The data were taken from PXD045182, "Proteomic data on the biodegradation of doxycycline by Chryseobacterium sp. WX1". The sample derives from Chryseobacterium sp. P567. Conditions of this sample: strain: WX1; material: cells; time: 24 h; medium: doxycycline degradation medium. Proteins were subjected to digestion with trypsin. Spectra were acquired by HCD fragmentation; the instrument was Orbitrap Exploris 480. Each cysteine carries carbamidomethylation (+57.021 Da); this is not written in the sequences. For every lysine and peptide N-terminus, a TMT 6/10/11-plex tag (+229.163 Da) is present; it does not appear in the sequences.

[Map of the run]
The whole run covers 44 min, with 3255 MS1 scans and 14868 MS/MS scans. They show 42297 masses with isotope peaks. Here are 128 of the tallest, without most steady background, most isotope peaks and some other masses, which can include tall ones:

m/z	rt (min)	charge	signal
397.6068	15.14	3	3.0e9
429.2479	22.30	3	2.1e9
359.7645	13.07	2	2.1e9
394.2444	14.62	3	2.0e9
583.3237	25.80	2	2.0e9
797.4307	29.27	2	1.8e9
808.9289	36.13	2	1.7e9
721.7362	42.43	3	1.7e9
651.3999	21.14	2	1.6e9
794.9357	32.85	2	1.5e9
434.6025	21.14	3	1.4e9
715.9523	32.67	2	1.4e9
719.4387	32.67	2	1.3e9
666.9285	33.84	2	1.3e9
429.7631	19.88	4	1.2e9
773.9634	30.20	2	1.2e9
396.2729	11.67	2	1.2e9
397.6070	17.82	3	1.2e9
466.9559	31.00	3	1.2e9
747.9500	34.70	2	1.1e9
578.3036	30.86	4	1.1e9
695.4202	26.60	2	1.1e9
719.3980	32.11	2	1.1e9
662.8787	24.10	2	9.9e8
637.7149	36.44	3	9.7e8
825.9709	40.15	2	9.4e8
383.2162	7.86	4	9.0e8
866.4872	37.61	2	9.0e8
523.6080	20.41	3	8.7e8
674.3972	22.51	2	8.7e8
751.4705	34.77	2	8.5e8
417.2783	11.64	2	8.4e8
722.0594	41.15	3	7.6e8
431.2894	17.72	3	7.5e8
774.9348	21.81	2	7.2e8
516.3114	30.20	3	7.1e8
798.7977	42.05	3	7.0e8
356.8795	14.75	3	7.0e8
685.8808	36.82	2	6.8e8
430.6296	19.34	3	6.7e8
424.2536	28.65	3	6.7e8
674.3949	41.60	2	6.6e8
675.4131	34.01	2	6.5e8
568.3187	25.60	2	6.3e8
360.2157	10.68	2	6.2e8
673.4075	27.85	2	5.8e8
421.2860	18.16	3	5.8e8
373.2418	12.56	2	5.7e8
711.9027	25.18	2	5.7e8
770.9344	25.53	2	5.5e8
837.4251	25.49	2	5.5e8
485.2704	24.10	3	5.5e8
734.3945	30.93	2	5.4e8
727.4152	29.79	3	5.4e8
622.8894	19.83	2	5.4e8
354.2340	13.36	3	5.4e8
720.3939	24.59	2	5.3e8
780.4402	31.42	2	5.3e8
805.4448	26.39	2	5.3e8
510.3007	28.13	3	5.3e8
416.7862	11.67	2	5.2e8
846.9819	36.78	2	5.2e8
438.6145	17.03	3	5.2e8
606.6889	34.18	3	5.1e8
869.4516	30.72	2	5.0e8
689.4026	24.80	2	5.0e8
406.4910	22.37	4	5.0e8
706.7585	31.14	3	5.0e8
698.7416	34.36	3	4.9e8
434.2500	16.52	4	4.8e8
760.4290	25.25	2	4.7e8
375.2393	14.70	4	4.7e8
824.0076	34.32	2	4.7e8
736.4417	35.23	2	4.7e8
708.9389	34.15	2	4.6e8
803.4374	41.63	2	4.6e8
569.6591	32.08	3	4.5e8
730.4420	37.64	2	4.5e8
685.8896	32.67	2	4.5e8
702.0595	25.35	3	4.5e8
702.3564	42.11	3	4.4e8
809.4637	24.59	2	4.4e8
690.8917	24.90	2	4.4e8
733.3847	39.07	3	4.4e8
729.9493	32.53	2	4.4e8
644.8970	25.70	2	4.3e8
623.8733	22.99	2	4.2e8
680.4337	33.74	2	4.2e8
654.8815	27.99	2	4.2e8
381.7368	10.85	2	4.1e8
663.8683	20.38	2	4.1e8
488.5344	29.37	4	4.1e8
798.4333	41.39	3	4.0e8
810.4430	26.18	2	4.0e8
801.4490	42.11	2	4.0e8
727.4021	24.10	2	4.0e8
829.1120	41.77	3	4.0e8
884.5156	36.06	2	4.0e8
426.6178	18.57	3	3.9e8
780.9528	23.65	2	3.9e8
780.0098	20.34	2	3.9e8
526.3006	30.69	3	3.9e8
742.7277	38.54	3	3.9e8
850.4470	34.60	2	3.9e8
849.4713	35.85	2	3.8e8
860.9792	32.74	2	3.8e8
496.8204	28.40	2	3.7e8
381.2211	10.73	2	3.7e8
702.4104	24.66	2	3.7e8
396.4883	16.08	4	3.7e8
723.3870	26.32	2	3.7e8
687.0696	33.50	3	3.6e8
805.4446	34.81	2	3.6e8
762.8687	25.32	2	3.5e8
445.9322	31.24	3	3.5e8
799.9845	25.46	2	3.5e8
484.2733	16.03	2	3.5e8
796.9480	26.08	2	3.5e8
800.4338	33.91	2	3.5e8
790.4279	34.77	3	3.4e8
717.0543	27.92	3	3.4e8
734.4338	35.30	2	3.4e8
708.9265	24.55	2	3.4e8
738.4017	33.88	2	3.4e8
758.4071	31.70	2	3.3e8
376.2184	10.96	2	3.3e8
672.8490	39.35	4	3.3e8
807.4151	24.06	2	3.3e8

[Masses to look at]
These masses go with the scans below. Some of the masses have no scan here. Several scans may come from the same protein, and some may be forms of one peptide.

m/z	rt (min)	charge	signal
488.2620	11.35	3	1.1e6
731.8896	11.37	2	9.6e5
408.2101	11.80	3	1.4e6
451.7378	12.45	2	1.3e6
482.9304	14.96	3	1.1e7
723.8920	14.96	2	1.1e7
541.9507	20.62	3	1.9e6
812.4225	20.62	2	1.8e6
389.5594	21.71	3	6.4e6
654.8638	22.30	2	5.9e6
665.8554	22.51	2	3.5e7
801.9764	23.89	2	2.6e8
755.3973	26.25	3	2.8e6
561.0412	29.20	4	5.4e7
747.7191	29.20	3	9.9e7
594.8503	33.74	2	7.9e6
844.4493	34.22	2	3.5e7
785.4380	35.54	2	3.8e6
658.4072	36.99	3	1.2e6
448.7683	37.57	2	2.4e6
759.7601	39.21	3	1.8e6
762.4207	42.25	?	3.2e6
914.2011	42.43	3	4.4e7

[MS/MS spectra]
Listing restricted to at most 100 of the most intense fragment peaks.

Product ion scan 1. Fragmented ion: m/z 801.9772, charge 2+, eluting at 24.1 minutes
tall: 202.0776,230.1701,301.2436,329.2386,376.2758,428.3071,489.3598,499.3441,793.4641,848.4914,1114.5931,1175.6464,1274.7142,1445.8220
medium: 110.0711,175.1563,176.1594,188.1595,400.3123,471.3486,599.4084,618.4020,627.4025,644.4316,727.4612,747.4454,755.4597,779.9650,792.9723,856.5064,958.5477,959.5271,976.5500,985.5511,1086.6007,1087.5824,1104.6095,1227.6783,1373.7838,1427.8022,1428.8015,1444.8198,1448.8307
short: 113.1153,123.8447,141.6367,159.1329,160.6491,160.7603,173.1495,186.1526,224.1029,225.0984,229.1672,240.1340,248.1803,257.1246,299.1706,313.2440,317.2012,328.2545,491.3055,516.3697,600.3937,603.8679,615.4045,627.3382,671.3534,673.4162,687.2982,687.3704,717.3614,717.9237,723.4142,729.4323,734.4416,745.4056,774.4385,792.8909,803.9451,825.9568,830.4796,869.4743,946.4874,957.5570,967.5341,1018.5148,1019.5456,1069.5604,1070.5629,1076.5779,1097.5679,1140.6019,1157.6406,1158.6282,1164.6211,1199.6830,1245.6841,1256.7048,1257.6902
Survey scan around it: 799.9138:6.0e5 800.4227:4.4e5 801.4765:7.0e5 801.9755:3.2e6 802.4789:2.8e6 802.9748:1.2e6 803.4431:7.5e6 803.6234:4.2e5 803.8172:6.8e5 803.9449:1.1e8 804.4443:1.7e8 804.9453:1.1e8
Identified fragments:
| m/z | ion |
|---|---|
| 376.28 | y1 +K |
| 489.36 | y2 +I |
| 618.40 | y3 +E |
| 747.45 | y4 +E |
| 848.49 | y5 +T |
| 976.55 | y6 +Q |
| 1104.61 | y7 +Q |
| 1175.65 | y8 +A |
| 1274.71 | y9 +V |
| 329.24 | b1 +V |
| 428.31 | b2 +V |
| 499.34 | b3 +A |
| 627.40 | b4 +Q |
| 755.46 | b5 +Q |
| 856.51 | b6 +T |
| 985.55 | b7 +E |
| 1114.59 | b8 +E |
| 1227.68 | b9 +I |
| 600.39 | y3-H2O |
| 729.43 | y4-H2O |
| 830.48 | y5-H2O |
| 958.55 | y6-H2O |
| 959.53 | y6-NH3 |
| 1086.60 | y7-H2O |
| 1087.58 | y7-NH3 |
| 1157.64 | y8-H2O |
| 1158.63 | y8-NH3 |
| 1256.70 | y9-H2O |
| 1257.69 | y9-NH3 |
| 967.53 | b7-H2O |
| 1097.57 | b8-NH3 |
| 301.24 | a1 |
| 400.31 | a2 |
| 471.35 | a3 |
| 599.41 | a4 |
| 727.46 | a5 |
| 957.56 | a7 |
| 1199.68 | a9 |
| 792.97 | prec-H2O^2 |
| 793.46 | prec-NH3^2 |
| 257.12 | int. QQ |
| 299.17 | int. VAQ |
| 230.17 | tag ion |
Possible peptides:
* VVAQQTEEIK [99%]
Protein: S-adenosylmethionine synthase (metK, A0A411DNV9, Chryseobacterium indologenes)

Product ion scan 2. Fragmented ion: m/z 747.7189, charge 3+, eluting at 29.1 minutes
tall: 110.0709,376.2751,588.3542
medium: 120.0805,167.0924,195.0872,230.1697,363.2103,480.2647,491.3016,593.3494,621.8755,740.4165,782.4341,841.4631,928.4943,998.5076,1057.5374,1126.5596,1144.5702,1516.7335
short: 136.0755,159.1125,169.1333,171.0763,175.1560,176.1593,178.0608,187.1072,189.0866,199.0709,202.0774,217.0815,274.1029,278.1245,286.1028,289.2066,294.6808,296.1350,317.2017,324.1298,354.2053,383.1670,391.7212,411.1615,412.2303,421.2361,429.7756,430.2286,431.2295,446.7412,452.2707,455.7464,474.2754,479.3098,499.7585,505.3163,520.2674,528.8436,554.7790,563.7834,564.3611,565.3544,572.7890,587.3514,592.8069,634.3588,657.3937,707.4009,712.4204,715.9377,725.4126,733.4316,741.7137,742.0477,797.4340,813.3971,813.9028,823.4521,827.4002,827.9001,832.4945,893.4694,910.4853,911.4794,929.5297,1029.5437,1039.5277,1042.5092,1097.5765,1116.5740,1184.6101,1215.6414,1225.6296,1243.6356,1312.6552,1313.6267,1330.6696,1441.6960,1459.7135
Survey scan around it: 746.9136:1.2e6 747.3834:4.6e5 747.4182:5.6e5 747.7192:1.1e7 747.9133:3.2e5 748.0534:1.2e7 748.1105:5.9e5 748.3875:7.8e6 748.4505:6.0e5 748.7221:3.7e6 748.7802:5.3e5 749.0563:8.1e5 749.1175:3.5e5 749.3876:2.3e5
Identified fragments:
| m/z | ion |
|---|---|
| 376.28 | y1 +K |
| 491.30 | y2 +D |
| 588.35 | y3 +P |
| 294.68 | y3^2 |
| 725.41 | y4 +H |
| 363.21 | y4^2 |
| 782.43 | y5 +G |
| 391.72 | y5^2 |
| 911.48 | y6 +E |
| 998.51 | y7 +S |
| 499.76 | y7^2 |
| 1097.58 | y8 +V |
| 1184.61 | y9 +S |
| 592.81 | y9^2 |
| 317.20 | b1 +S |
| 480.26 | b2 +Y |
| 593.35 | b3 +L |
| 740.42 | b4 +F |
| 841.46 | b5 +T |
| 928.49 | b6 +S |
| 1057.54 | b7 +E |
| 1144.57 | b8 +S |
| 1243.64 | b9 +V |
| 1330.67 | b10 +S |
| 1459.71 | b11 +E |
| 1516.73 | b12 +G |
| 827.40 | b13^2 +H |
| 474.28 | y2-NH3 |
| 707.40 | y4-H2O |
| 354.21 | y4-H2O^2 |
| 893.47 | y6-H2O |
| 823.45 | b5-H2O |
| 910.49 | b6-H2O |
| 1039.53 | b7-H2O |
| 1126.56 | b8-H2O |
| 1225.63 | b9-H2O |
| 1312.66 | b10-H2O |
| 1441.70 | b11-H2O |
| 289.21 | a1 |
| 452.27 | a2 |
| 565.35 | a3 |
| 712.42 | a4 |
| 1029.54 | a7 |
| 1116.57 | a8 |
| 1215.64 | a9 |
| 741.71 | prec-H2O^3 |
| 742.05 | prec-NH3^3 |
| 159.11 | int. SV-CO |
| 167.09 | int. GH-CO |
| 171.08 | int. TS-H2O |
| 187.11 | int. SV |
| 189.09 | int. TS |
| 195.09 | int. GH |
| 199.07 | int. SE-H2O |
| 217.08 | int. SE |
| 274.10 | int. SEG |
| 324.13 | int. EGH |
| 411.16 | int. SEGH |
| 110.07 | imm H |
| 120.08 | imm F |
| 136.08 | imm Y |
| 230.17 | tag ion |
| 827.90 | b13^2+i |
Possible peptides:
* SYLFTSESVSEGHPDK [99%]
Protein: S-adenosylmethionine synthase (metK, A0A411DNV9, Chryseobacterium indologenes)

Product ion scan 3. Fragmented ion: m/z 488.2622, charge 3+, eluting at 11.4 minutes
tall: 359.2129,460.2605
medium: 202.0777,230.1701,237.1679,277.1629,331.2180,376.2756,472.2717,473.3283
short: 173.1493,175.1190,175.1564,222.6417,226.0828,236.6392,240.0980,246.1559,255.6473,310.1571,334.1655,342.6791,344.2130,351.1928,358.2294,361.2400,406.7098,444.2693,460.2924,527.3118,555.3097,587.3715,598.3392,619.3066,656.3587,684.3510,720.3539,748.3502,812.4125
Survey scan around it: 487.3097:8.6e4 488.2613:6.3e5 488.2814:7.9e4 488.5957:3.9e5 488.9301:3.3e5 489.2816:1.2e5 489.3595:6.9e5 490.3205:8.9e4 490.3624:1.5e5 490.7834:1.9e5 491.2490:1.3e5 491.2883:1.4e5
Identified fragments:
| m/z | ion |
|---|---|
| 376.28 | y1 +K |
| 473.33 | y2 +P |
| 237.17 | y2^2 |
| 587.37 | y3 +N |
| 344.21 | b1 +N |
| 472.27 | b2 +Q |
| 619.31 | b3 +M(ox) |
| 748.35 | b4 +E |
| 555.31 | b3-CH4SO |
| 684.35 | b4-CH4SO |
| 812.41 | b5-CH4SO |
| 720.35 | a4 |
| 230.17 | tag ion |
Possible peptides:
* NQM(ox)EQNPK [99%]
Protein: ABC transporter permease (EU348_20240, A0A411DSS9, Chryseobacterium indologenes)

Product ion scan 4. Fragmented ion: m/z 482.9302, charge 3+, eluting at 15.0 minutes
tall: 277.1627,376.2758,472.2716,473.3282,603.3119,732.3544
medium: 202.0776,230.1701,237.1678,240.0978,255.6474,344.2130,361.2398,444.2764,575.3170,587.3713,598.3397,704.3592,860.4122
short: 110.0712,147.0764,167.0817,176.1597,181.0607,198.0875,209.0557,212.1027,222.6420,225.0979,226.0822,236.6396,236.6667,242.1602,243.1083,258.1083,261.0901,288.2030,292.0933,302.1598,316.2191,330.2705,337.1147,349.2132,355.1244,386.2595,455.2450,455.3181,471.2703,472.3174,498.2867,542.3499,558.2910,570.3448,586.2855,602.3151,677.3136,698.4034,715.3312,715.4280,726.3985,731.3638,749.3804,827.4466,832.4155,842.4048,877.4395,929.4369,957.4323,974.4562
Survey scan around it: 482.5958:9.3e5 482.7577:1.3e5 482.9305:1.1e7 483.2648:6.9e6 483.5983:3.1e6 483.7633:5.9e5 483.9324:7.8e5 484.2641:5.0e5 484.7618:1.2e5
Compared with scan 3, this peptide measures about 16.00 Da lighter. The peaks in common include that scan's b1, b2, y1, y2, y2^2 and y3. Moved by the same mass: that scan's b3 to 603.31, b4 to 732.35.
Identified fragments:
| m/z | ion |
|---|---|
| 376.28 | y1 +K |
| 473.33 | y2 +P |
| 237.17 | y2^2 |
| 587.37 | y3 +N |
| 715.43 | y4 +Q |
| 344.21 | b1 +N |
| 472.27 | b2 +Q |
| 603.31 | b3 +M |
| 732.35 | b4 +E |
| 860.41 | b5 +Q |
| 974.46 | b6 +N |
| 455.32 | y2-H2O |
| 570.34 | y3-NH3 |
| 698.40 | y4-NH3 |
| 827.45 | y5-NH3 |
| 455.25 | b2-NH3 |
| 586.29 | b3-NH3 |
| 715.33 | b4-NH3 |
| 842.40 | b5-H2O |
| 957.43 | b6-NH3 |
| 316.22 | a1 |
| 444.28 | a2 |
| 575.32 | a3 |
| 704.36 | a4 |
| 832.42 | a5 |
| 212.10 | int. NP |
| 240.10 | int. EQ-H2O |
| 243.11 | int. QN |
| 258.11 | int. EQ |
| 261.09 | int. ME |
| 230.17 | tag ion |
Possible peptides:
* NQMEQNPK [99%]
Protein: ABC transporter permease (EU348_20240, A0A411DSS9, Chryseobacterium indologenes)

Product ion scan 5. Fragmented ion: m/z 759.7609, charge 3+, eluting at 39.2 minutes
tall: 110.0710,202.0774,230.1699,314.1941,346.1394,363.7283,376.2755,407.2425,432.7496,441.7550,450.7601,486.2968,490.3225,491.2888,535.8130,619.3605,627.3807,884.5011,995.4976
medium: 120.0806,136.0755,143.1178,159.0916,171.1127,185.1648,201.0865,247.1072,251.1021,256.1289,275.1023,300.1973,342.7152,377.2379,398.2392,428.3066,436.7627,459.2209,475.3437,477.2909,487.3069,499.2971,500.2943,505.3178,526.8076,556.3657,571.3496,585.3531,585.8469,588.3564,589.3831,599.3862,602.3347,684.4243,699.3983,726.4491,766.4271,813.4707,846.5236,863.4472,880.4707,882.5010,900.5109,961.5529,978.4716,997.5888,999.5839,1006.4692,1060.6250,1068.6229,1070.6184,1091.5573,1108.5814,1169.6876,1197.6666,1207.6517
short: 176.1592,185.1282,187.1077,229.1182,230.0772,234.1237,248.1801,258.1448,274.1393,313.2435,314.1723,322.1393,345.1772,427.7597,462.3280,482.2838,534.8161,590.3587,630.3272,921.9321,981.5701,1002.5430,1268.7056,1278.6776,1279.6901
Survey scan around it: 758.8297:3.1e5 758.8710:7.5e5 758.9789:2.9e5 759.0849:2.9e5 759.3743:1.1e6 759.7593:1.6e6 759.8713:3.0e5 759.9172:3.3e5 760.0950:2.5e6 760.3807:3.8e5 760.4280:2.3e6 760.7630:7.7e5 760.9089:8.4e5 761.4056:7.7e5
Identified fragments:
| m/z | ion |
|---|---|
| 376.28 | y1 +K |
| 505.32 | y2 +E |
| 619.36 | y3 +N |
| 766.43 | y4 +F |
| 880.47 | y5 +N |
| 995.50 | y6 +D |
| 1108.58 | y7 +L |
| 1207.65 | y8 +V |
| 1278.68 | y9 +A |
| 377.24 | b1 +F |
| 490.32 | b2 +L |
| 627.38 | b3 +H |
| 314.19 | b3^2 |
| 726.45 | b4 +V |
| 363.73 | b4^2 |
| 407.24 | b5^2 +S |
| 900.51 | b6 +S |
| 450.76 | b6^2 |
| 999.58 | b7 +V |
| 500.29 | b7^2 |
| 1070.62 | b8 +A |
| 535.81 | b8^2 |
| 1169.69 | b9 +V |
| 585.35 | b9^2 |
| 699.40 | b11^2 +LD |
| 487.31 | y2-H2O |
| 602.33 | y3-NH3 |
| 863.45 | y5-NH3 |
| 978.47 | y6-NH3 |
| 1091.56 | y7-NH3 |
| 398.24 | b5-H2O^2 |
| 882.50 | b6-H2O |
| 441.76 | b6-H2O^2 |
| 981.57 | b7-H2O |
| 491.29 | b7-H2O^2 |
| 526.81 | b8-H2O^2 |
| 462.33 | a2 |
| 599.39 | a3 |
| 143.12 | int. VA-CO |
| 171.11 | int. VA |
| 187.11 | int. VS |
| 229.12 | int. LD |
| 230.08 | int. DN |
| 256.13 | int. VSS-H2O |
| 258.14 | int. SVA |
| 274.14 | int. VSS |
| 345.18 | int. SSVA |
| 110.07 | imm H |
| 120.08 | imm F |
| 230.17 | tag ion |
| 1279.69 | y9+i |
Possible peptides:
* FLHVSSVAVLDNFNEK [99%]
Protein: NAD-dependent epimerase/dehydratase family protein (EU348_03700, A0A411DIW4, Chryseobacterium indologenes)

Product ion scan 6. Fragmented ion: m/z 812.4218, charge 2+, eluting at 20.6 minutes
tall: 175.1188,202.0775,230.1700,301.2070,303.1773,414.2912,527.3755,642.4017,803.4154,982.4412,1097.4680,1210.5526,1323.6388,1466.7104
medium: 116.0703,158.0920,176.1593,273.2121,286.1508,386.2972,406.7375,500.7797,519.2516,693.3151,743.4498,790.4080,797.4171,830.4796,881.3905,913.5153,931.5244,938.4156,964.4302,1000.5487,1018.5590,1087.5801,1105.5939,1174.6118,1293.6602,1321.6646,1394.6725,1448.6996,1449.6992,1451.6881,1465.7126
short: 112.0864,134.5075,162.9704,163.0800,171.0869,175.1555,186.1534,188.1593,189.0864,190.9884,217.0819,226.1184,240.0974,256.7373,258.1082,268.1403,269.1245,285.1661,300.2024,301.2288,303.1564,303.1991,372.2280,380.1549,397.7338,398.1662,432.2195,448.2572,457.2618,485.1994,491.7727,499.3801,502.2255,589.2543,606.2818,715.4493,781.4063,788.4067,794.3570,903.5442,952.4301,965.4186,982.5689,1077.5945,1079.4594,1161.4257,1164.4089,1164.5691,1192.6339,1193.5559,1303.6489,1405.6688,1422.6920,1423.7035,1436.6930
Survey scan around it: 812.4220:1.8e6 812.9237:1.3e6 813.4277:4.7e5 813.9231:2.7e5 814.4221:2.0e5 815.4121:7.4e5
Identified fragments:
| m/z | ion |
|---|---|
| 175.12 | y1 +R |
| 303.18 | y2 +Q |
| 432.22 | y3 +E |
| 519.25 | y4 +S |
| 606.28 | y5 +S |
| 693.32 | y6 +S |
| 794.36 | y7 +T |
| 881.39 | y8 +S |
| 982.44 | y9 +T |
| 1097.47 | y10 +N(deam) |
| 1210.55 | y11 +L |
| 1323.64 | y12 +I |
| 301.21 | b1 +A |
| 414.29 | b2 +I |
| 527.38 | b3 +L |
| 642.40 | b4 +N(deam) |
| 743.45 | b5 +T |
| 830.48 | b6 +S |
| 931.52 | b7 +T |
| 1018.56 | b8 +S |
| 1105.59 | b9 +S |
| 1192.63 | b10 +S |
| 1321.66 | b11 +E |
| 158.09 | y1-NH3 |
| 285.17 | y2-H2O |
| 286.15 | y2-NH3 |
| 502.23 | y4-NH3 |
| 589.25 | y5-NH3 |
| 964.43 | y9-H2O |
| 965.42 | y9-NH3 |
| 1079.46 | y10-H2O |
| 913.52 | b7-H2O |
| 1000.55 | b8-H2O |
| 1087.58 | b9-H2O |
| 1174.61 | b10-H2O |
| 1303.65 | b11-H2O |
| 273.21 | a1 |
| 386.30 | a2 |
| 499.38 | a3 |
| 715.45 | a5 |
| 1077.59 | a9 |
| 803.42 | prec-H2O^2 |
| 189.09 | int. TS |
| 217.08 | int. N(deam)T |
| 240.10 | int. EQ-H2O |
| 258.11 | int. EQ |
| 112.09 | imm R-NH3 |
| 230.17 | tag ion |
Possible peptides:
* AILN(deam)TSTSSSEQR [99%]
Protein: T9SS C-terminal target domain-containing protein (EU348_22255, A0A411DTV6, Chryseobacterium indologenes)

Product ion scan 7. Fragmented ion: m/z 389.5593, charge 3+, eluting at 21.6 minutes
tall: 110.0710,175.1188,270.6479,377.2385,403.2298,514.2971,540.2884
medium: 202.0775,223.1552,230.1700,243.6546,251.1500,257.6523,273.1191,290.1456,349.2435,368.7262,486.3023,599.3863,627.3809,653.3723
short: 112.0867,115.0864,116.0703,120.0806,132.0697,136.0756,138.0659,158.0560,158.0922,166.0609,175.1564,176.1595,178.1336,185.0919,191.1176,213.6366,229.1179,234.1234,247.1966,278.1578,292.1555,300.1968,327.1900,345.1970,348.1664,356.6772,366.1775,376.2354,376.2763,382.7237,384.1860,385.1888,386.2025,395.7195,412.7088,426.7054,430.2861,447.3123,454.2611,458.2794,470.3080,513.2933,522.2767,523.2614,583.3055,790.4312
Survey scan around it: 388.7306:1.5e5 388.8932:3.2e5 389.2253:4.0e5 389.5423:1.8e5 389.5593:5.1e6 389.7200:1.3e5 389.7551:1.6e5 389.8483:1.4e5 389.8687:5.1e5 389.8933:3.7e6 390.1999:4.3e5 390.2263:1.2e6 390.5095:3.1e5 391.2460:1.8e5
Identified fragments:
| m/z | ion |
|---|---|
| 175.12 | y1 +R |
| 290.15 | y2 +D |
| 403.23 | y3 +I |
| 540.29 | y4 +H |
| 270.65 | y4^2 |
| 653.37 | y5 +L |
| 327.19 | y5^2 |
| 790.43 | y6 +H |
| 395.72 | y6^2 |
| 377.24 | b1 +F |
| 514.30 | b2 +H |
| 257.65 | b2^2 |
| 627.38 | b3 +L |
| 382.72 | b4^2 +H |
| 158.09 | y1-NH3 |
| 273.12 | y2-NH3 |
| 386.20 | y3-NH3 |
| 522.28 | y4-H2O |
| 523.26 | y4-NH3 |
| 349.24 | a1 |
| 486.30 | a2 |
| 599.39 | a3 |
| 223.16 | int. HL-CO |
| 229.12 | int. ID |
| 251.15 | int. HL |
| 366.18 | int. HID |
| 110.07 | imm H |
| 112.09 | imm R-NH3 |
| 120.08 | imm F |
| 230.17 | tag ion |
Possible peptides:
* FHLHIDR [99%]
Protein: Class I SAM-dependent RNA methyltransferase (EG352_21880, A0AAD0YZI5, Chryseobacterium indologenes)

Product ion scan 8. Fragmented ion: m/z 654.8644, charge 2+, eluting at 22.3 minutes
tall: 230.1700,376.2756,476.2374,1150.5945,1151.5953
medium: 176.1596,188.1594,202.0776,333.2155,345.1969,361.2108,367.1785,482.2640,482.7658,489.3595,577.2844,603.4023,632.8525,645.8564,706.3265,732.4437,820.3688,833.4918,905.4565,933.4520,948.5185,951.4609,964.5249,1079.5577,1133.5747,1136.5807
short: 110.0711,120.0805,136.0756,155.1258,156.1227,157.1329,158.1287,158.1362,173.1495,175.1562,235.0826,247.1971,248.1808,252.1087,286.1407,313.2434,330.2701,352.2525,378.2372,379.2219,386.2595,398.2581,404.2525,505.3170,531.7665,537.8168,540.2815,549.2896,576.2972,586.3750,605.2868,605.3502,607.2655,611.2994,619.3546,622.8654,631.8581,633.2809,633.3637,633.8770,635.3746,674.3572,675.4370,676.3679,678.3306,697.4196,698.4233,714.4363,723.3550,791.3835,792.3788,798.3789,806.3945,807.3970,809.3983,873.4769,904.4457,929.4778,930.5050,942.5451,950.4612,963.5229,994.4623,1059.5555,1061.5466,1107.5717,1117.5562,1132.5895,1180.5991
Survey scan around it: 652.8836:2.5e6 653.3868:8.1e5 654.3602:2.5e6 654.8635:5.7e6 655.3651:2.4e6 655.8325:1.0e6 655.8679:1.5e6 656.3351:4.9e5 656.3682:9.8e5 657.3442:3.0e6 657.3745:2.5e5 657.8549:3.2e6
Identified fragments:
| m/z | ion |
|---|---|
| 376.28 | y1 +K |
| 489.36 | y2 +L |
| 603.40 | y3 +N |
| 732.44 | y4 +E |
| 833.49 | y5 +T |
| 948.52 | y6 +D |
| 361.21 | b1 +M |
| 476.24 | b2 +D |
| 577.28 | b3 +T |
| 706.33 | b4 +E |
| 820.37 | b5 +N |
| 933.45 | b6 +L |
| 586.38 | y3-NH3 |
| 714.44 | y4-H2O |
| 930.51 | y6-H2O |
| 333.22 | a1 |
| 549.29 | a3 |
| 678.33 | a4 |
| 792.38 | a5 |
| 905.46 | a6 |
| 645.86 | prec-H2O^2 |
| 230.17 | tag ion |
Possible peptides:
* MDTENLK [45%]
* MDTENIK [45%]
I/L variants: identical fragment masses.
Protein: Class I SAM-dependent RNA methyltransferase (EG352_21880, A0AAD0YZI5, Chryseobacterium indologenes)

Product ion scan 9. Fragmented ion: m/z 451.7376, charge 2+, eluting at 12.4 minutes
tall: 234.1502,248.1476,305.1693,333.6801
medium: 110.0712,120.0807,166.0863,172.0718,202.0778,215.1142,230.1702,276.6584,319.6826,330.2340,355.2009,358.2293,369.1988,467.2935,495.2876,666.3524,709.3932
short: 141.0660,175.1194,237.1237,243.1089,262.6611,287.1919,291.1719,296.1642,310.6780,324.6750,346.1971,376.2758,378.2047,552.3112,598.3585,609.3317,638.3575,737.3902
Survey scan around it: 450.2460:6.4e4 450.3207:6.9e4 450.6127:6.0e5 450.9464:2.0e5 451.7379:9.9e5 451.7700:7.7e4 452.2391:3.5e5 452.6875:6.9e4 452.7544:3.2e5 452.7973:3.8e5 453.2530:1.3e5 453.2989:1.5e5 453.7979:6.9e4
Identified fragments:
| m/z | ion |
|---|---|
| 166.09 | y1 +F |
| 237.12 | y2 +A |
| 287.19 | b1 +G |
| 358.23 | b2 +A |
| 495.29 | b3 +H |
| 552.31 | b4 +G |
| 276.66 | b4^2 |
| 609.33 | b5 +G |
| 305.17 | b5^2 |
| 666.35 | b6 +G |
| 333.68 | b6^2 |
| 737.39 | b7 +A |
| 369.20 | b7^2 |
| 296.16 | b5-H2O^2 |
| 324.68 | b6-H2O^2 |
| 330.23 | a2 |
| 467.29 | a3 |
| 638.36 | a6 |
| 709.39 | a7 |
| 172.07 | int. GGG |
| 243.11 | int. GGGA |
| 110.07 | imm H |
| 120.08 | imm F |
| 230.17 | tag ion |
Possible peptides:
* GAHGGGAF [99%]
Protein: S-adenosylmethionine synthase (metK, A0A411DNV9, Chryseobacterium indologenes)

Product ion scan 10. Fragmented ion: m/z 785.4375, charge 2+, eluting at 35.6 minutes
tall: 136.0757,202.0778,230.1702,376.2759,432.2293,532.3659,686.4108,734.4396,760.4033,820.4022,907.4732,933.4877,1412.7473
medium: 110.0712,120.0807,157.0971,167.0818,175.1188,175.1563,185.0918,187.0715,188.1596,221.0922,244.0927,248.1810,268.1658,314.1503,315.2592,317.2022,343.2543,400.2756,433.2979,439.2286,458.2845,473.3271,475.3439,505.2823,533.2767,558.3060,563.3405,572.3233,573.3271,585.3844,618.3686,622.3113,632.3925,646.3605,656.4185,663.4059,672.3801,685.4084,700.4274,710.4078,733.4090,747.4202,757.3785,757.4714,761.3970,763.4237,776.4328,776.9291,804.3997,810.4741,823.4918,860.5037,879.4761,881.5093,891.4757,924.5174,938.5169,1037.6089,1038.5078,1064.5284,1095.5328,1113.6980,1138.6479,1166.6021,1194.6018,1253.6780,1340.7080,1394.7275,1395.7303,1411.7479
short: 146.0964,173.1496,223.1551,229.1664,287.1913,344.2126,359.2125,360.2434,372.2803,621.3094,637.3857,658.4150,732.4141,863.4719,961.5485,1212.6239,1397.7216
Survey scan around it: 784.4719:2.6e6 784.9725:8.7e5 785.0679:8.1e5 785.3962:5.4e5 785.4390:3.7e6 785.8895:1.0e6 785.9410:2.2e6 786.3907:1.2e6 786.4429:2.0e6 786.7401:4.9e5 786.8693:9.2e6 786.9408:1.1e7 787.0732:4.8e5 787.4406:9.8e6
Identified fragments:
| m/z | ion |
|---|---|
| 376.28 | y1 +K |
| 475.34 | y2 +V |
| 532.37 | y3 +G |
| 663.41 | y4 +M |
| 810.47 | y5 +F |
| 924.52 | y6 +N |
| 1037.61 | y7 +L |
| 1138.65 | y8 +T |
| 1253.68 | y9 +D |
| 317.20 | b1 +S |
| 432.23 | b2 +D |
| 533.28 | b3 +T |
| 646.36 | b4 +L |
| 760.40 | b5 +N |
| 907.47 | b6 +F |
| 1038.51 | b7 +M |
| 1095.53 | b8 +G |
| 1194.60 | b9 +V |
| 505.28 | a3 |
| 618.37 | a4 |
| 732.41 | a5 |
| 879.48 | a6 |
| 1166.60 | a9 |
| 776.43 | prec-H2O^2 |
| 776.93 | prec-NH3^2 |
| 120.08 | imm F |
| 230.17 | tag ion |
Possible peptides:
* SDTLNFMGVK [99%]
Protein: ABC transporter permease (EU348_20240, A0A411DSS9, Chryseobacterium indologenes)

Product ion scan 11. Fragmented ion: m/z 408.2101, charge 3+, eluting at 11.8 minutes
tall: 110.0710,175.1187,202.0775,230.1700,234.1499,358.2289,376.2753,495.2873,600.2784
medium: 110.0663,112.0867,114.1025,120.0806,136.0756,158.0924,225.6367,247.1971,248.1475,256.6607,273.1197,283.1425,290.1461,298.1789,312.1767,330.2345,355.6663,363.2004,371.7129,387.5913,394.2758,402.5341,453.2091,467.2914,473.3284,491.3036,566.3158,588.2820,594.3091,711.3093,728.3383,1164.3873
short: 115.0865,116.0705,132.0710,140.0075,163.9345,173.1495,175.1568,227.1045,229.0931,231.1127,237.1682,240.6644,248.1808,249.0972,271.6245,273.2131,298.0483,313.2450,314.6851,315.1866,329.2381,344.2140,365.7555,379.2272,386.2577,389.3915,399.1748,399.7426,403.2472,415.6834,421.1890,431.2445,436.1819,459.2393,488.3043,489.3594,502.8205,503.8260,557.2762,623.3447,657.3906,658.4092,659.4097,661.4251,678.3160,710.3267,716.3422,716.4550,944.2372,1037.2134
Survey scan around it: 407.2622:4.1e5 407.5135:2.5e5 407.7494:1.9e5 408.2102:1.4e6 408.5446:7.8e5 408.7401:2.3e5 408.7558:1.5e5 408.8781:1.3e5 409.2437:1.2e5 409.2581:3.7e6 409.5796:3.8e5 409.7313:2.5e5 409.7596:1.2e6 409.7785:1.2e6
Identified fragments:
| m/z | ion |
|---|---|
| 175.12 | y1 +R |
| 290.15 | y2 +D |
| 453.21 | y3 +Y |
| 600.28 | y4 +F |
| 728.34 | y5 +Q |
| 358.23 | b1 +Q |
| 495.29 | b2 +H |
| 248.15 | b2^2 |
| 623.34 | b3 +Q |
| 312.18 | b3^2 |
| 158.09 | y1-NH3 |
| 273.12 | y2-NH3 |
| 436.18 | y3-NH3 |
| 710.33 | y5-H2O |
| 711.31 | y5-NH3 |
| 355.67 | y5-H2O^2 |
| 330.23 | a1 |
| 467.29 | a2 |
| 402.53 | prec-NH3^3 |
| 110.07 | imm H |
| 112.09 | imm R-NH3 |
| 120.08 | imm F |
| 136.08 | imm Y |
| 230.17 | tag ion |
Possible peptides:
* QHQFYDR [99%]
Protein: Class I SAM-dependent RNA methyltransferase (EG352_21880, A0AAD0YZI5, Chryseobacterium indologenes)

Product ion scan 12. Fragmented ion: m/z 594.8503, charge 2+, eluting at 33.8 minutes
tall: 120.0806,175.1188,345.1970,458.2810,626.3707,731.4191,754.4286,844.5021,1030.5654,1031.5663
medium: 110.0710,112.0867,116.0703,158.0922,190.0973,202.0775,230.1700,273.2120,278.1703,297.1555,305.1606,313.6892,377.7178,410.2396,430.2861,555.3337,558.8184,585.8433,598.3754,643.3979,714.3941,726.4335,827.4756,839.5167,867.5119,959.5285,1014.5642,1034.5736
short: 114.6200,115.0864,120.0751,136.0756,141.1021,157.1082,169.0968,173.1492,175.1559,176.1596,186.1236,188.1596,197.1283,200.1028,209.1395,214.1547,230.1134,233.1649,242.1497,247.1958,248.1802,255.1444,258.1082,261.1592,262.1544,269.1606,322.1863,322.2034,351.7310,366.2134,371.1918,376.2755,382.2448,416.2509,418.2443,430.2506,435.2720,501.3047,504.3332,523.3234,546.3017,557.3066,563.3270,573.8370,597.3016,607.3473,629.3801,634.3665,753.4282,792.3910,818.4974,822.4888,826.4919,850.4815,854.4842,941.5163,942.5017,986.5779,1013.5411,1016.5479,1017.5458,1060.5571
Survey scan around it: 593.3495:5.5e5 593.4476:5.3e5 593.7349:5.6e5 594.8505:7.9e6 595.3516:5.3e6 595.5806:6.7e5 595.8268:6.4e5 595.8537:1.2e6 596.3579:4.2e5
Identified fragments:
| m/z | ion |
|---|---|
| 175.12 | y1 +R |
| 322.19 | y2 +F |
| 435.27 | y3 +L |
| 563.33 | y4 +Q |
| 634.37 | y5 +A |
| 731.42 | y6 +P |
| 366.21 | y6^2 |
| 844.50 | y7 +L |
| 345.20 | b1 +D |
| 458.28 | b2 +L |
| 555.33 | b3 +P |
| 626.37 | b4 +A |
| 754.43 | b5 +Q |
| 867.51 | b6 +L |
| 157.11 | y1-H2O |
| 158.09 | y1-NH3 |
| 305.16 | y2-NH3 |
| 418.24 | y3-NH3 |
| 546.30 | y4-NH3 |
| 714.39 | y6-NH3 |
| 827.48 | y7-NH3 |
| 850.48 | b6-NH3 |
| 430.29 | a2 |
| 598.38 | a4 |
| 726.43 | a5 |
| 839.52 | a6 |
| 585.84 | prec-H2O^2 |
| 141.10 | int. PA-CO |
| 169.10 | int. PA |
| 200.10 | int. AQ |
| 214.15 | int. QL-CO |
| 233.16 | int. LF-CO |
| 242.15 | int. QL |
| 261.16 | int. LF |
| 297.16 | int. PAQ |
| 410.24 | int. LPAQ |
| 557.31 | int. PAQLF |
| 112.09 | imm R-NH3 |
| 120.08 | imm F |
| 230.17 | tag ion |
Possible peptides:
* DLPAQLFR [50%]
* DLPAQIFR [50%]
I/L variants: identical fragment masses.
Protein: Class I SAM-dependent RNA methyltransferase (EG352_21880, A0AAD0YZI5, Chryseobacterium indologenes)

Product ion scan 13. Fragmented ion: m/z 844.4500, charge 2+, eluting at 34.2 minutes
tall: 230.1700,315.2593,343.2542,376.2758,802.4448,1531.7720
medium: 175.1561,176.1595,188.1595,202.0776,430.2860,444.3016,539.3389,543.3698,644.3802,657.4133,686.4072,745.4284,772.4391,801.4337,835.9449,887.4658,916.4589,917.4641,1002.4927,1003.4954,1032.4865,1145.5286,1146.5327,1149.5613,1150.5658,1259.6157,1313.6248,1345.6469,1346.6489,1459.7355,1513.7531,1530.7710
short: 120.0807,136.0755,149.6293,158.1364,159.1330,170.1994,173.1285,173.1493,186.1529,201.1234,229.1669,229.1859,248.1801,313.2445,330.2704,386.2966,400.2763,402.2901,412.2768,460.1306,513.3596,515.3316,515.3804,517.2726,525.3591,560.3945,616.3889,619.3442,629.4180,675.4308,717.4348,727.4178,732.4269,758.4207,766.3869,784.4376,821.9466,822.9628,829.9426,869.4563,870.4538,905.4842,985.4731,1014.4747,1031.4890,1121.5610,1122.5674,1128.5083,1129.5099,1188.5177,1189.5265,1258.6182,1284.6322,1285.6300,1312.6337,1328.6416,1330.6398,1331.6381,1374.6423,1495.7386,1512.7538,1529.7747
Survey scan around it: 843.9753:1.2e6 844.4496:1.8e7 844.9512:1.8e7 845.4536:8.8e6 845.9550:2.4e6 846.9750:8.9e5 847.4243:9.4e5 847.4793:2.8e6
Identified fragments:
| m/z | ion |
|---|---|
| 376.28 | y1 +K |
| 539.34 | y2 +Y |
| 686.41 | y3 +F |
| 801.43 | y4 +D |
| 916.46 | y5 +D |
| 1031.49 | y6 +D |
| 1145.53 | y7 +N |
| 1258.62 | y8 +I |
| 1345.65 | y9 +S |
| 343.25 | b1 +I |
| 430.29 | b2 +S |
| 543.37 | b3 +I |
| 657.41 | b4 +N |
| 772.44 | b5 +D |
| 887.47 | b6 +D |
| 1002.49 | b7 +D |
| 1149.56 | b8 +F |
| 1312.63 | b9 +Y |
| 1128.51 | y7-NH3 |
| 412.28 | b2-H2O |
| 525.36 | b3-H2O |
| 869.46 | b6-H2O |
| 985.47 | b7-NH3 |
| 315.26 | a1 |
| 402.29 | a2 |
| 515.38 | a3 |
| 629.42 | a4 |
| 1121.56 | a8 |
| 1284.63 | a9 |
| 835.94 | prec-NH3^2 |
| 173.13 | int. SI-CO |
| 201.12 | int. SI |
| 460.13 | int. NDDD |
| 120.08 | imm F |
| 136.08 | imm Y |
| 230.17 | tag ion |
| 1032.49 | y6+i |
| 1122.57 | a8+i |
Possible peptides:
* ISINDDDFYK [99%]
Protein: Class I SAM-dependent RNA methyltransferase (EG352_21880, A0AAD0YZI5, Chryseobacterium indologenes)

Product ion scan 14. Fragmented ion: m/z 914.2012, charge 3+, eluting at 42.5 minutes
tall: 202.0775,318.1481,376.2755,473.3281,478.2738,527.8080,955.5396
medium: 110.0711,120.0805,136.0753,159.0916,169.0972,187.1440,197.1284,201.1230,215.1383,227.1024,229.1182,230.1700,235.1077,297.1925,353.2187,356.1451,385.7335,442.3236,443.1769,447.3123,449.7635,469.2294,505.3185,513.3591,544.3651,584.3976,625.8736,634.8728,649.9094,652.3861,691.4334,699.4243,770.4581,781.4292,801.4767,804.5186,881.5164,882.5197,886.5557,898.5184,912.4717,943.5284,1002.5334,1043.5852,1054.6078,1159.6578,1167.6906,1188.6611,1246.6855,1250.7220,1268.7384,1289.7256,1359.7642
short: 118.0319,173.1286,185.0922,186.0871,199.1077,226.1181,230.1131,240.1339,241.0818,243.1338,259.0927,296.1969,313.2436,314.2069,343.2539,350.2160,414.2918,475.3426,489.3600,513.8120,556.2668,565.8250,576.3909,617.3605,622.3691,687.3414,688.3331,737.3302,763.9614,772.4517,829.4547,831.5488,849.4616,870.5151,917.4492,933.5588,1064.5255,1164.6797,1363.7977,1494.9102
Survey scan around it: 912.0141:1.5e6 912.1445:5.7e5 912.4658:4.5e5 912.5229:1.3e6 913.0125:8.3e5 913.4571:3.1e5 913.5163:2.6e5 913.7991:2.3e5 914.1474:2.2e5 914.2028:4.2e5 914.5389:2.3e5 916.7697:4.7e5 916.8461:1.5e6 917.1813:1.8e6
Identified fragments:
| m/z | ion |
|---|---|
| 376.28 | y1 +K |
| 473.33 | y2 +P |
| 544.37 | y3 +A |
| 691.43 | y4 +F |
| 804.52 | y5 +I |
| 933.56 | y6 +E |
| 1159.66 | y8 +PE |
| 1246.69 | y9 +S |
| 1359.76 | y10 +I |
| 343.25 | b1 +I |
| 442.32 | b2 +V |
| 513.36 | b3 +A |
| 584.40 | b4 +A |
| 699.42 | b5 +D |
| 770.46 | b6 +A |
| 898.52 | b7 +Q |
| 955.54 | b8 +G |
| 1054.61 | b9 +V |
| 1167.69 | b10 +L |
| 1268.74 | b11 +T |
| 1494.91 | b13 +LI |
| 1250.72 | b11-H2O |
| 296.20 | int. VLT-H2O |
| 314.21 | int. VLT |
| 356.15 | int. PEE |
| 443.18 | int. SPEE |
| 469.23 | int. PEEI |
| 120.08 | imm F |
| 230.17 | tag ion |
Possible peptides:
* IVAADAQGVLTLISPEEIFAPK [99%]
Protein: T9SS C-terminal target domain-containing protein (EU348_22255, A0A411DTV6, Chryseobacterium indologenes)

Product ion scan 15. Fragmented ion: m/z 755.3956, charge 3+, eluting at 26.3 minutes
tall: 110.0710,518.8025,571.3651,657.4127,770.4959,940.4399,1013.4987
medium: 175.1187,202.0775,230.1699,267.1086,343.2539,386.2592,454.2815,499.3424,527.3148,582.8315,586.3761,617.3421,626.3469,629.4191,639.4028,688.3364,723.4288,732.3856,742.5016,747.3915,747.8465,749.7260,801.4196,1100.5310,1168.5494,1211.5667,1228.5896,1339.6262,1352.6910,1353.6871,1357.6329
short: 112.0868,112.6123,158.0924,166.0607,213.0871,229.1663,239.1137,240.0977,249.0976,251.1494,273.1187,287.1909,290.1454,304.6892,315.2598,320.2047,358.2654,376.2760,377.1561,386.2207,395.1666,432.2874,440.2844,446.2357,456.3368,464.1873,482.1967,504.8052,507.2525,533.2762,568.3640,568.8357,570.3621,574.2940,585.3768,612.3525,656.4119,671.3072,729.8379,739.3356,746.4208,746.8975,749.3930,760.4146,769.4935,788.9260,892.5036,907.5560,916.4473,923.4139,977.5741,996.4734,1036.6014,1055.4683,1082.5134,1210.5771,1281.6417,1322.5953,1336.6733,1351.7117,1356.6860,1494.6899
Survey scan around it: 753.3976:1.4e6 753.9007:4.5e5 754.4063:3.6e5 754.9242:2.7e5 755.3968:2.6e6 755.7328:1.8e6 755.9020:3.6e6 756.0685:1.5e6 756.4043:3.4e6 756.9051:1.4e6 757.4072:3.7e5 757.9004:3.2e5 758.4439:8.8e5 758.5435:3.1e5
Identified fragments:
| m/z | ion |
|---|---|
| 175.12 | y1 +R |
| 290.15 | y2 +D |
| 446.24 | y4 +GV |
| 574.29 | y5 +Q |
| 688.34 | y6 +N |
| 801.42 | y7 +I |
| 916.45 | y8 +D |
| 1013.50 | y9 +P |
| 507.25 | y9^2 |
| 1100.53 | y10 +S |
| 1228.59 | y11 +Q |
| 1357.63 | y12 +E |
| 1494.69 | y13 +H |
| 747.85 | y13^2 |
| 287.19 | b1 +G |
| 386.26 | b2 +V |
| 499.34 | b3 +I |
| 586.38 | b4 +S |
| 657.41 | b5 +A |
| 770.50 | b6 +I |
| 907.56 | b7 +H |
| 454.28 | b7^2 |
| 1036.60 | b8 +E |
| 518.80 | b8^2 |
| 582.83 | b9^2 +Q |
| 626.35 | b10^2 +S |
| 732.39 | b12^2 +PD |
| 788.93 | b13^2 +I |
| 158.09 | y1-NH3 |
| 273.12 | y2-NH3 |
| 671.31 | y6-NH3 |
| 996.47 | y9-NH3 |
| 1082.51 | y10-H2O |
| 1210.58 | y11-H2O |
| 1211.57 | y11-NH3 |
| 1339.63 | y12-H2O |
| 739.34 | y13-NH3^2 |
| 568.36 | b4-H2O |
| 639.40 | b5-H2O |
| 617.34 | b10-H2O^2 |
| 358.27 | a2 |
| 629.42 | a5 |
| 742.50 | a6 |
| 749.39 | prec-H2O^3 |
| 749.73 | prec-NH3^3 |
| 213.09 | int. PD |
| 239.11 | int. HE-CO |
| 249.10 | int. HE-H2O |
| 251.15 | int. IH |
| 267.11 | int. HE |
| 377.16 | int. HEQ-H2O |
| 395.17 | int. HEQ |
| 482.20 | int. HEQS |
| 110.07 | imm H |
| 112.09 | imm R-NH3 |
| 230.17 | tag ion |
Possible peptides:
* GVISAIHEQSPDINQGVDR [99%]
Protein: S-adenosylmethionine synthase (metK, A0A411DNV9, Chryseobacterium indologenes)

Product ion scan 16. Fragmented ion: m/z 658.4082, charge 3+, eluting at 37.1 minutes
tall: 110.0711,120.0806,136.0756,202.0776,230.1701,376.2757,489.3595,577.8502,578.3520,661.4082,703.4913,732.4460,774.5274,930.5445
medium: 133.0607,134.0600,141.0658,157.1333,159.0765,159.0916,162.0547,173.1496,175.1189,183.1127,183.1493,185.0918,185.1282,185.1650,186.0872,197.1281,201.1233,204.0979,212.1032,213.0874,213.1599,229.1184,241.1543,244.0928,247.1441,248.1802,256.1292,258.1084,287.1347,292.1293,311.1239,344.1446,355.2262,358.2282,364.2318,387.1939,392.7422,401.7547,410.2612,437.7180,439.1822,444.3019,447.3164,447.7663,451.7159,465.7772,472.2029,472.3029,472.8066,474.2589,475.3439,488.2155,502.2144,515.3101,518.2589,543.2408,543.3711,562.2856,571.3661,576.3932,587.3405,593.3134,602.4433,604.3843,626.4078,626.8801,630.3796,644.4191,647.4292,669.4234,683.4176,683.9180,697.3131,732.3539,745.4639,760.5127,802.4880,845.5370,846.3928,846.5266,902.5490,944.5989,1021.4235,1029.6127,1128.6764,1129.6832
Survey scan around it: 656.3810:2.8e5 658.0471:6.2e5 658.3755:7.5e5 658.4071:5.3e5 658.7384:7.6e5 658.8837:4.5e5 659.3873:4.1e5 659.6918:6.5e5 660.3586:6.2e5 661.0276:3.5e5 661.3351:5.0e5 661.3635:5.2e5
Identified fragments:
| m/z | ion |
|---|---|
| 376.28 | y1 +K |
| 475.34 | y2 +V |
| 604.38 | y3 +E |
| 661.41 | y4 +G |
| 732.45 | y5 +A |
| 845.54 | y6 +L |
| 944.60 | y7 +V |
| 472.81 | y7^2 |
| 444.30 | b2 +TL |
| 543.37 | b3 +V |
| 644.42 | b4 +T |
| 745.46 | b5 +T |
| 802.49 | b6 +G |
| 930.54 | b7 +Q |
| 1029.61 | b8 +V |
| 1128.68 | b9 +V |
| 577.85 | y9-NH3^2 |
| 626.41 | b4-H2O |
| 902.55 | a7 |
| 258.11 | int. AGE |
| 287.13 | int. TGQ |
| 230.17 | tag ion |
| 1129.68 | b9+i |
Possible peptides:
* TLVTTGQVVLAGEVK [99%]
Protein: S-adenosylmethionine synthase (metK, A0A411DNV9, Chryseobacterium indologenes)

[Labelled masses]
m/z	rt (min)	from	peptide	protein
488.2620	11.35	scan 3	NQM(ox)EQNPK	ABC transporter permease (A0A411DSS9)
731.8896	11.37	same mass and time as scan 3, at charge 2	NQM(ox)EQNPK	ABC transporter permease (A0A411DSS9)
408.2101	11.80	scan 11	QHQFYDR	Class I SAM-dependent RNA methyltransferase (A0AAD0YZI5)
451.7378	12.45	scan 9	GAHGGGAF	metK
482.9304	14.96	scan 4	NQMEQNPK	ABC transporter permease (A0A411DSS9)
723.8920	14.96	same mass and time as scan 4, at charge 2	NQMEQNPK	ABC transporter permease (A0A411DSS9)
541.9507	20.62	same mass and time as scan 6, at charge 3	AILN(deam)TSTSSSEQR	T9SS C-terminal target domain-containing protein (A0A411DTV6)
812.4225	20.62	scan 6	AILN(deam)TSTSSSEQR	T9SS C-terminal target domain-containing protein (A0A411DTV6)
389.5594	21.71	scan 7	FHLHIDR	Class I SAM-dependent RNA methyltransferase (A0AAD0YZI5)
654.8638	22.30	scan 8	MDTENLK (I or L uncertain)	Class I SAM-dependent RNA methyltransferase (A0AAD0YZI5)
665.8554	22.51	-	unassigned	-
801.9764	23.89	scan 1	VVAQQTEEIK	metK
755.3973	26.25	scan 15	GVISAIHEQSPDINQGVDR	metK
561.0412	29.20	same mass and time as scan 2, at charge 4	SYLFTSESVSEGHPDK	metK
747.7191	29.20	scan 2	SYLFTSESVSEGHPDK	metK
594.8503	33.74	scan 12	DLPAQLFR (I or L uncertain)	Class I SAM-dependent RNA methyltransferase (A0AAD0YZI5)
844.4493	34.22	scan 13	ISINDDDFYK	Class I SAM-dependent RNA methyltransferase (A0AAD0YZI5)
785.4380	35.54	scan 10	SDTLNFMGVK	ABC transporter permease (A0A411DSS9)
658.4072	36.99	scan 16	TLVTTGQVVLAGEVK	metK
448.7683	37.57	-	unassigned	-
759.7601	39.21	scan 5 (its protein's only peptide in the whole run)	FLHVSSVAVLDNFNEK	NAD-dependent epimerase/dehydratase family protein (A0A411DIW4) (rests on one peptide)
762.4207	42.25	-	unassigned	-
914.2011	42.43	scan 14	IVAADAQGVLTLISPEEIFAPK	T9SS C-terminal target domain-containing protein (A0A411DTV6)

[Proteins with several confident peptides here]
- Scans 1, 2, 9, 15 and 16: 5 peptides of S-adenosylmethionine synthase (metK, A0A411DNV9, Chryseobacterium indologenes). These scans cover residues 2-17, 43-57, 90-108, 224-233 and 275-282 of its 426 residues.
- Scans 3, 4 and 10: 2 peptides of ABC transporter permease (EU348_20240, A0A411DSS9, Chryseobacterium indologenes). These scans cover residues 34-43 and 333-340 of its 504 residues.
- Scans 6 and 14: 2 peptides of T9SS C-terminal target domain-containing protein (EU348_22255, A0A411DTV6, Chryseobacterium indologenes). These scans cover residues 50-84 of its 227 residues.
- Scans 7, 8, 11, 12 and 13: 5 peptides of Class I SAM-dependent RNA methyltransferase (EG352_21880, A0AAD0YZI5, Chryseobacterium indologenes). These scans cover residues 1-7, 73-79, 143-149, 217-224 and 313-322 of its 389 residues.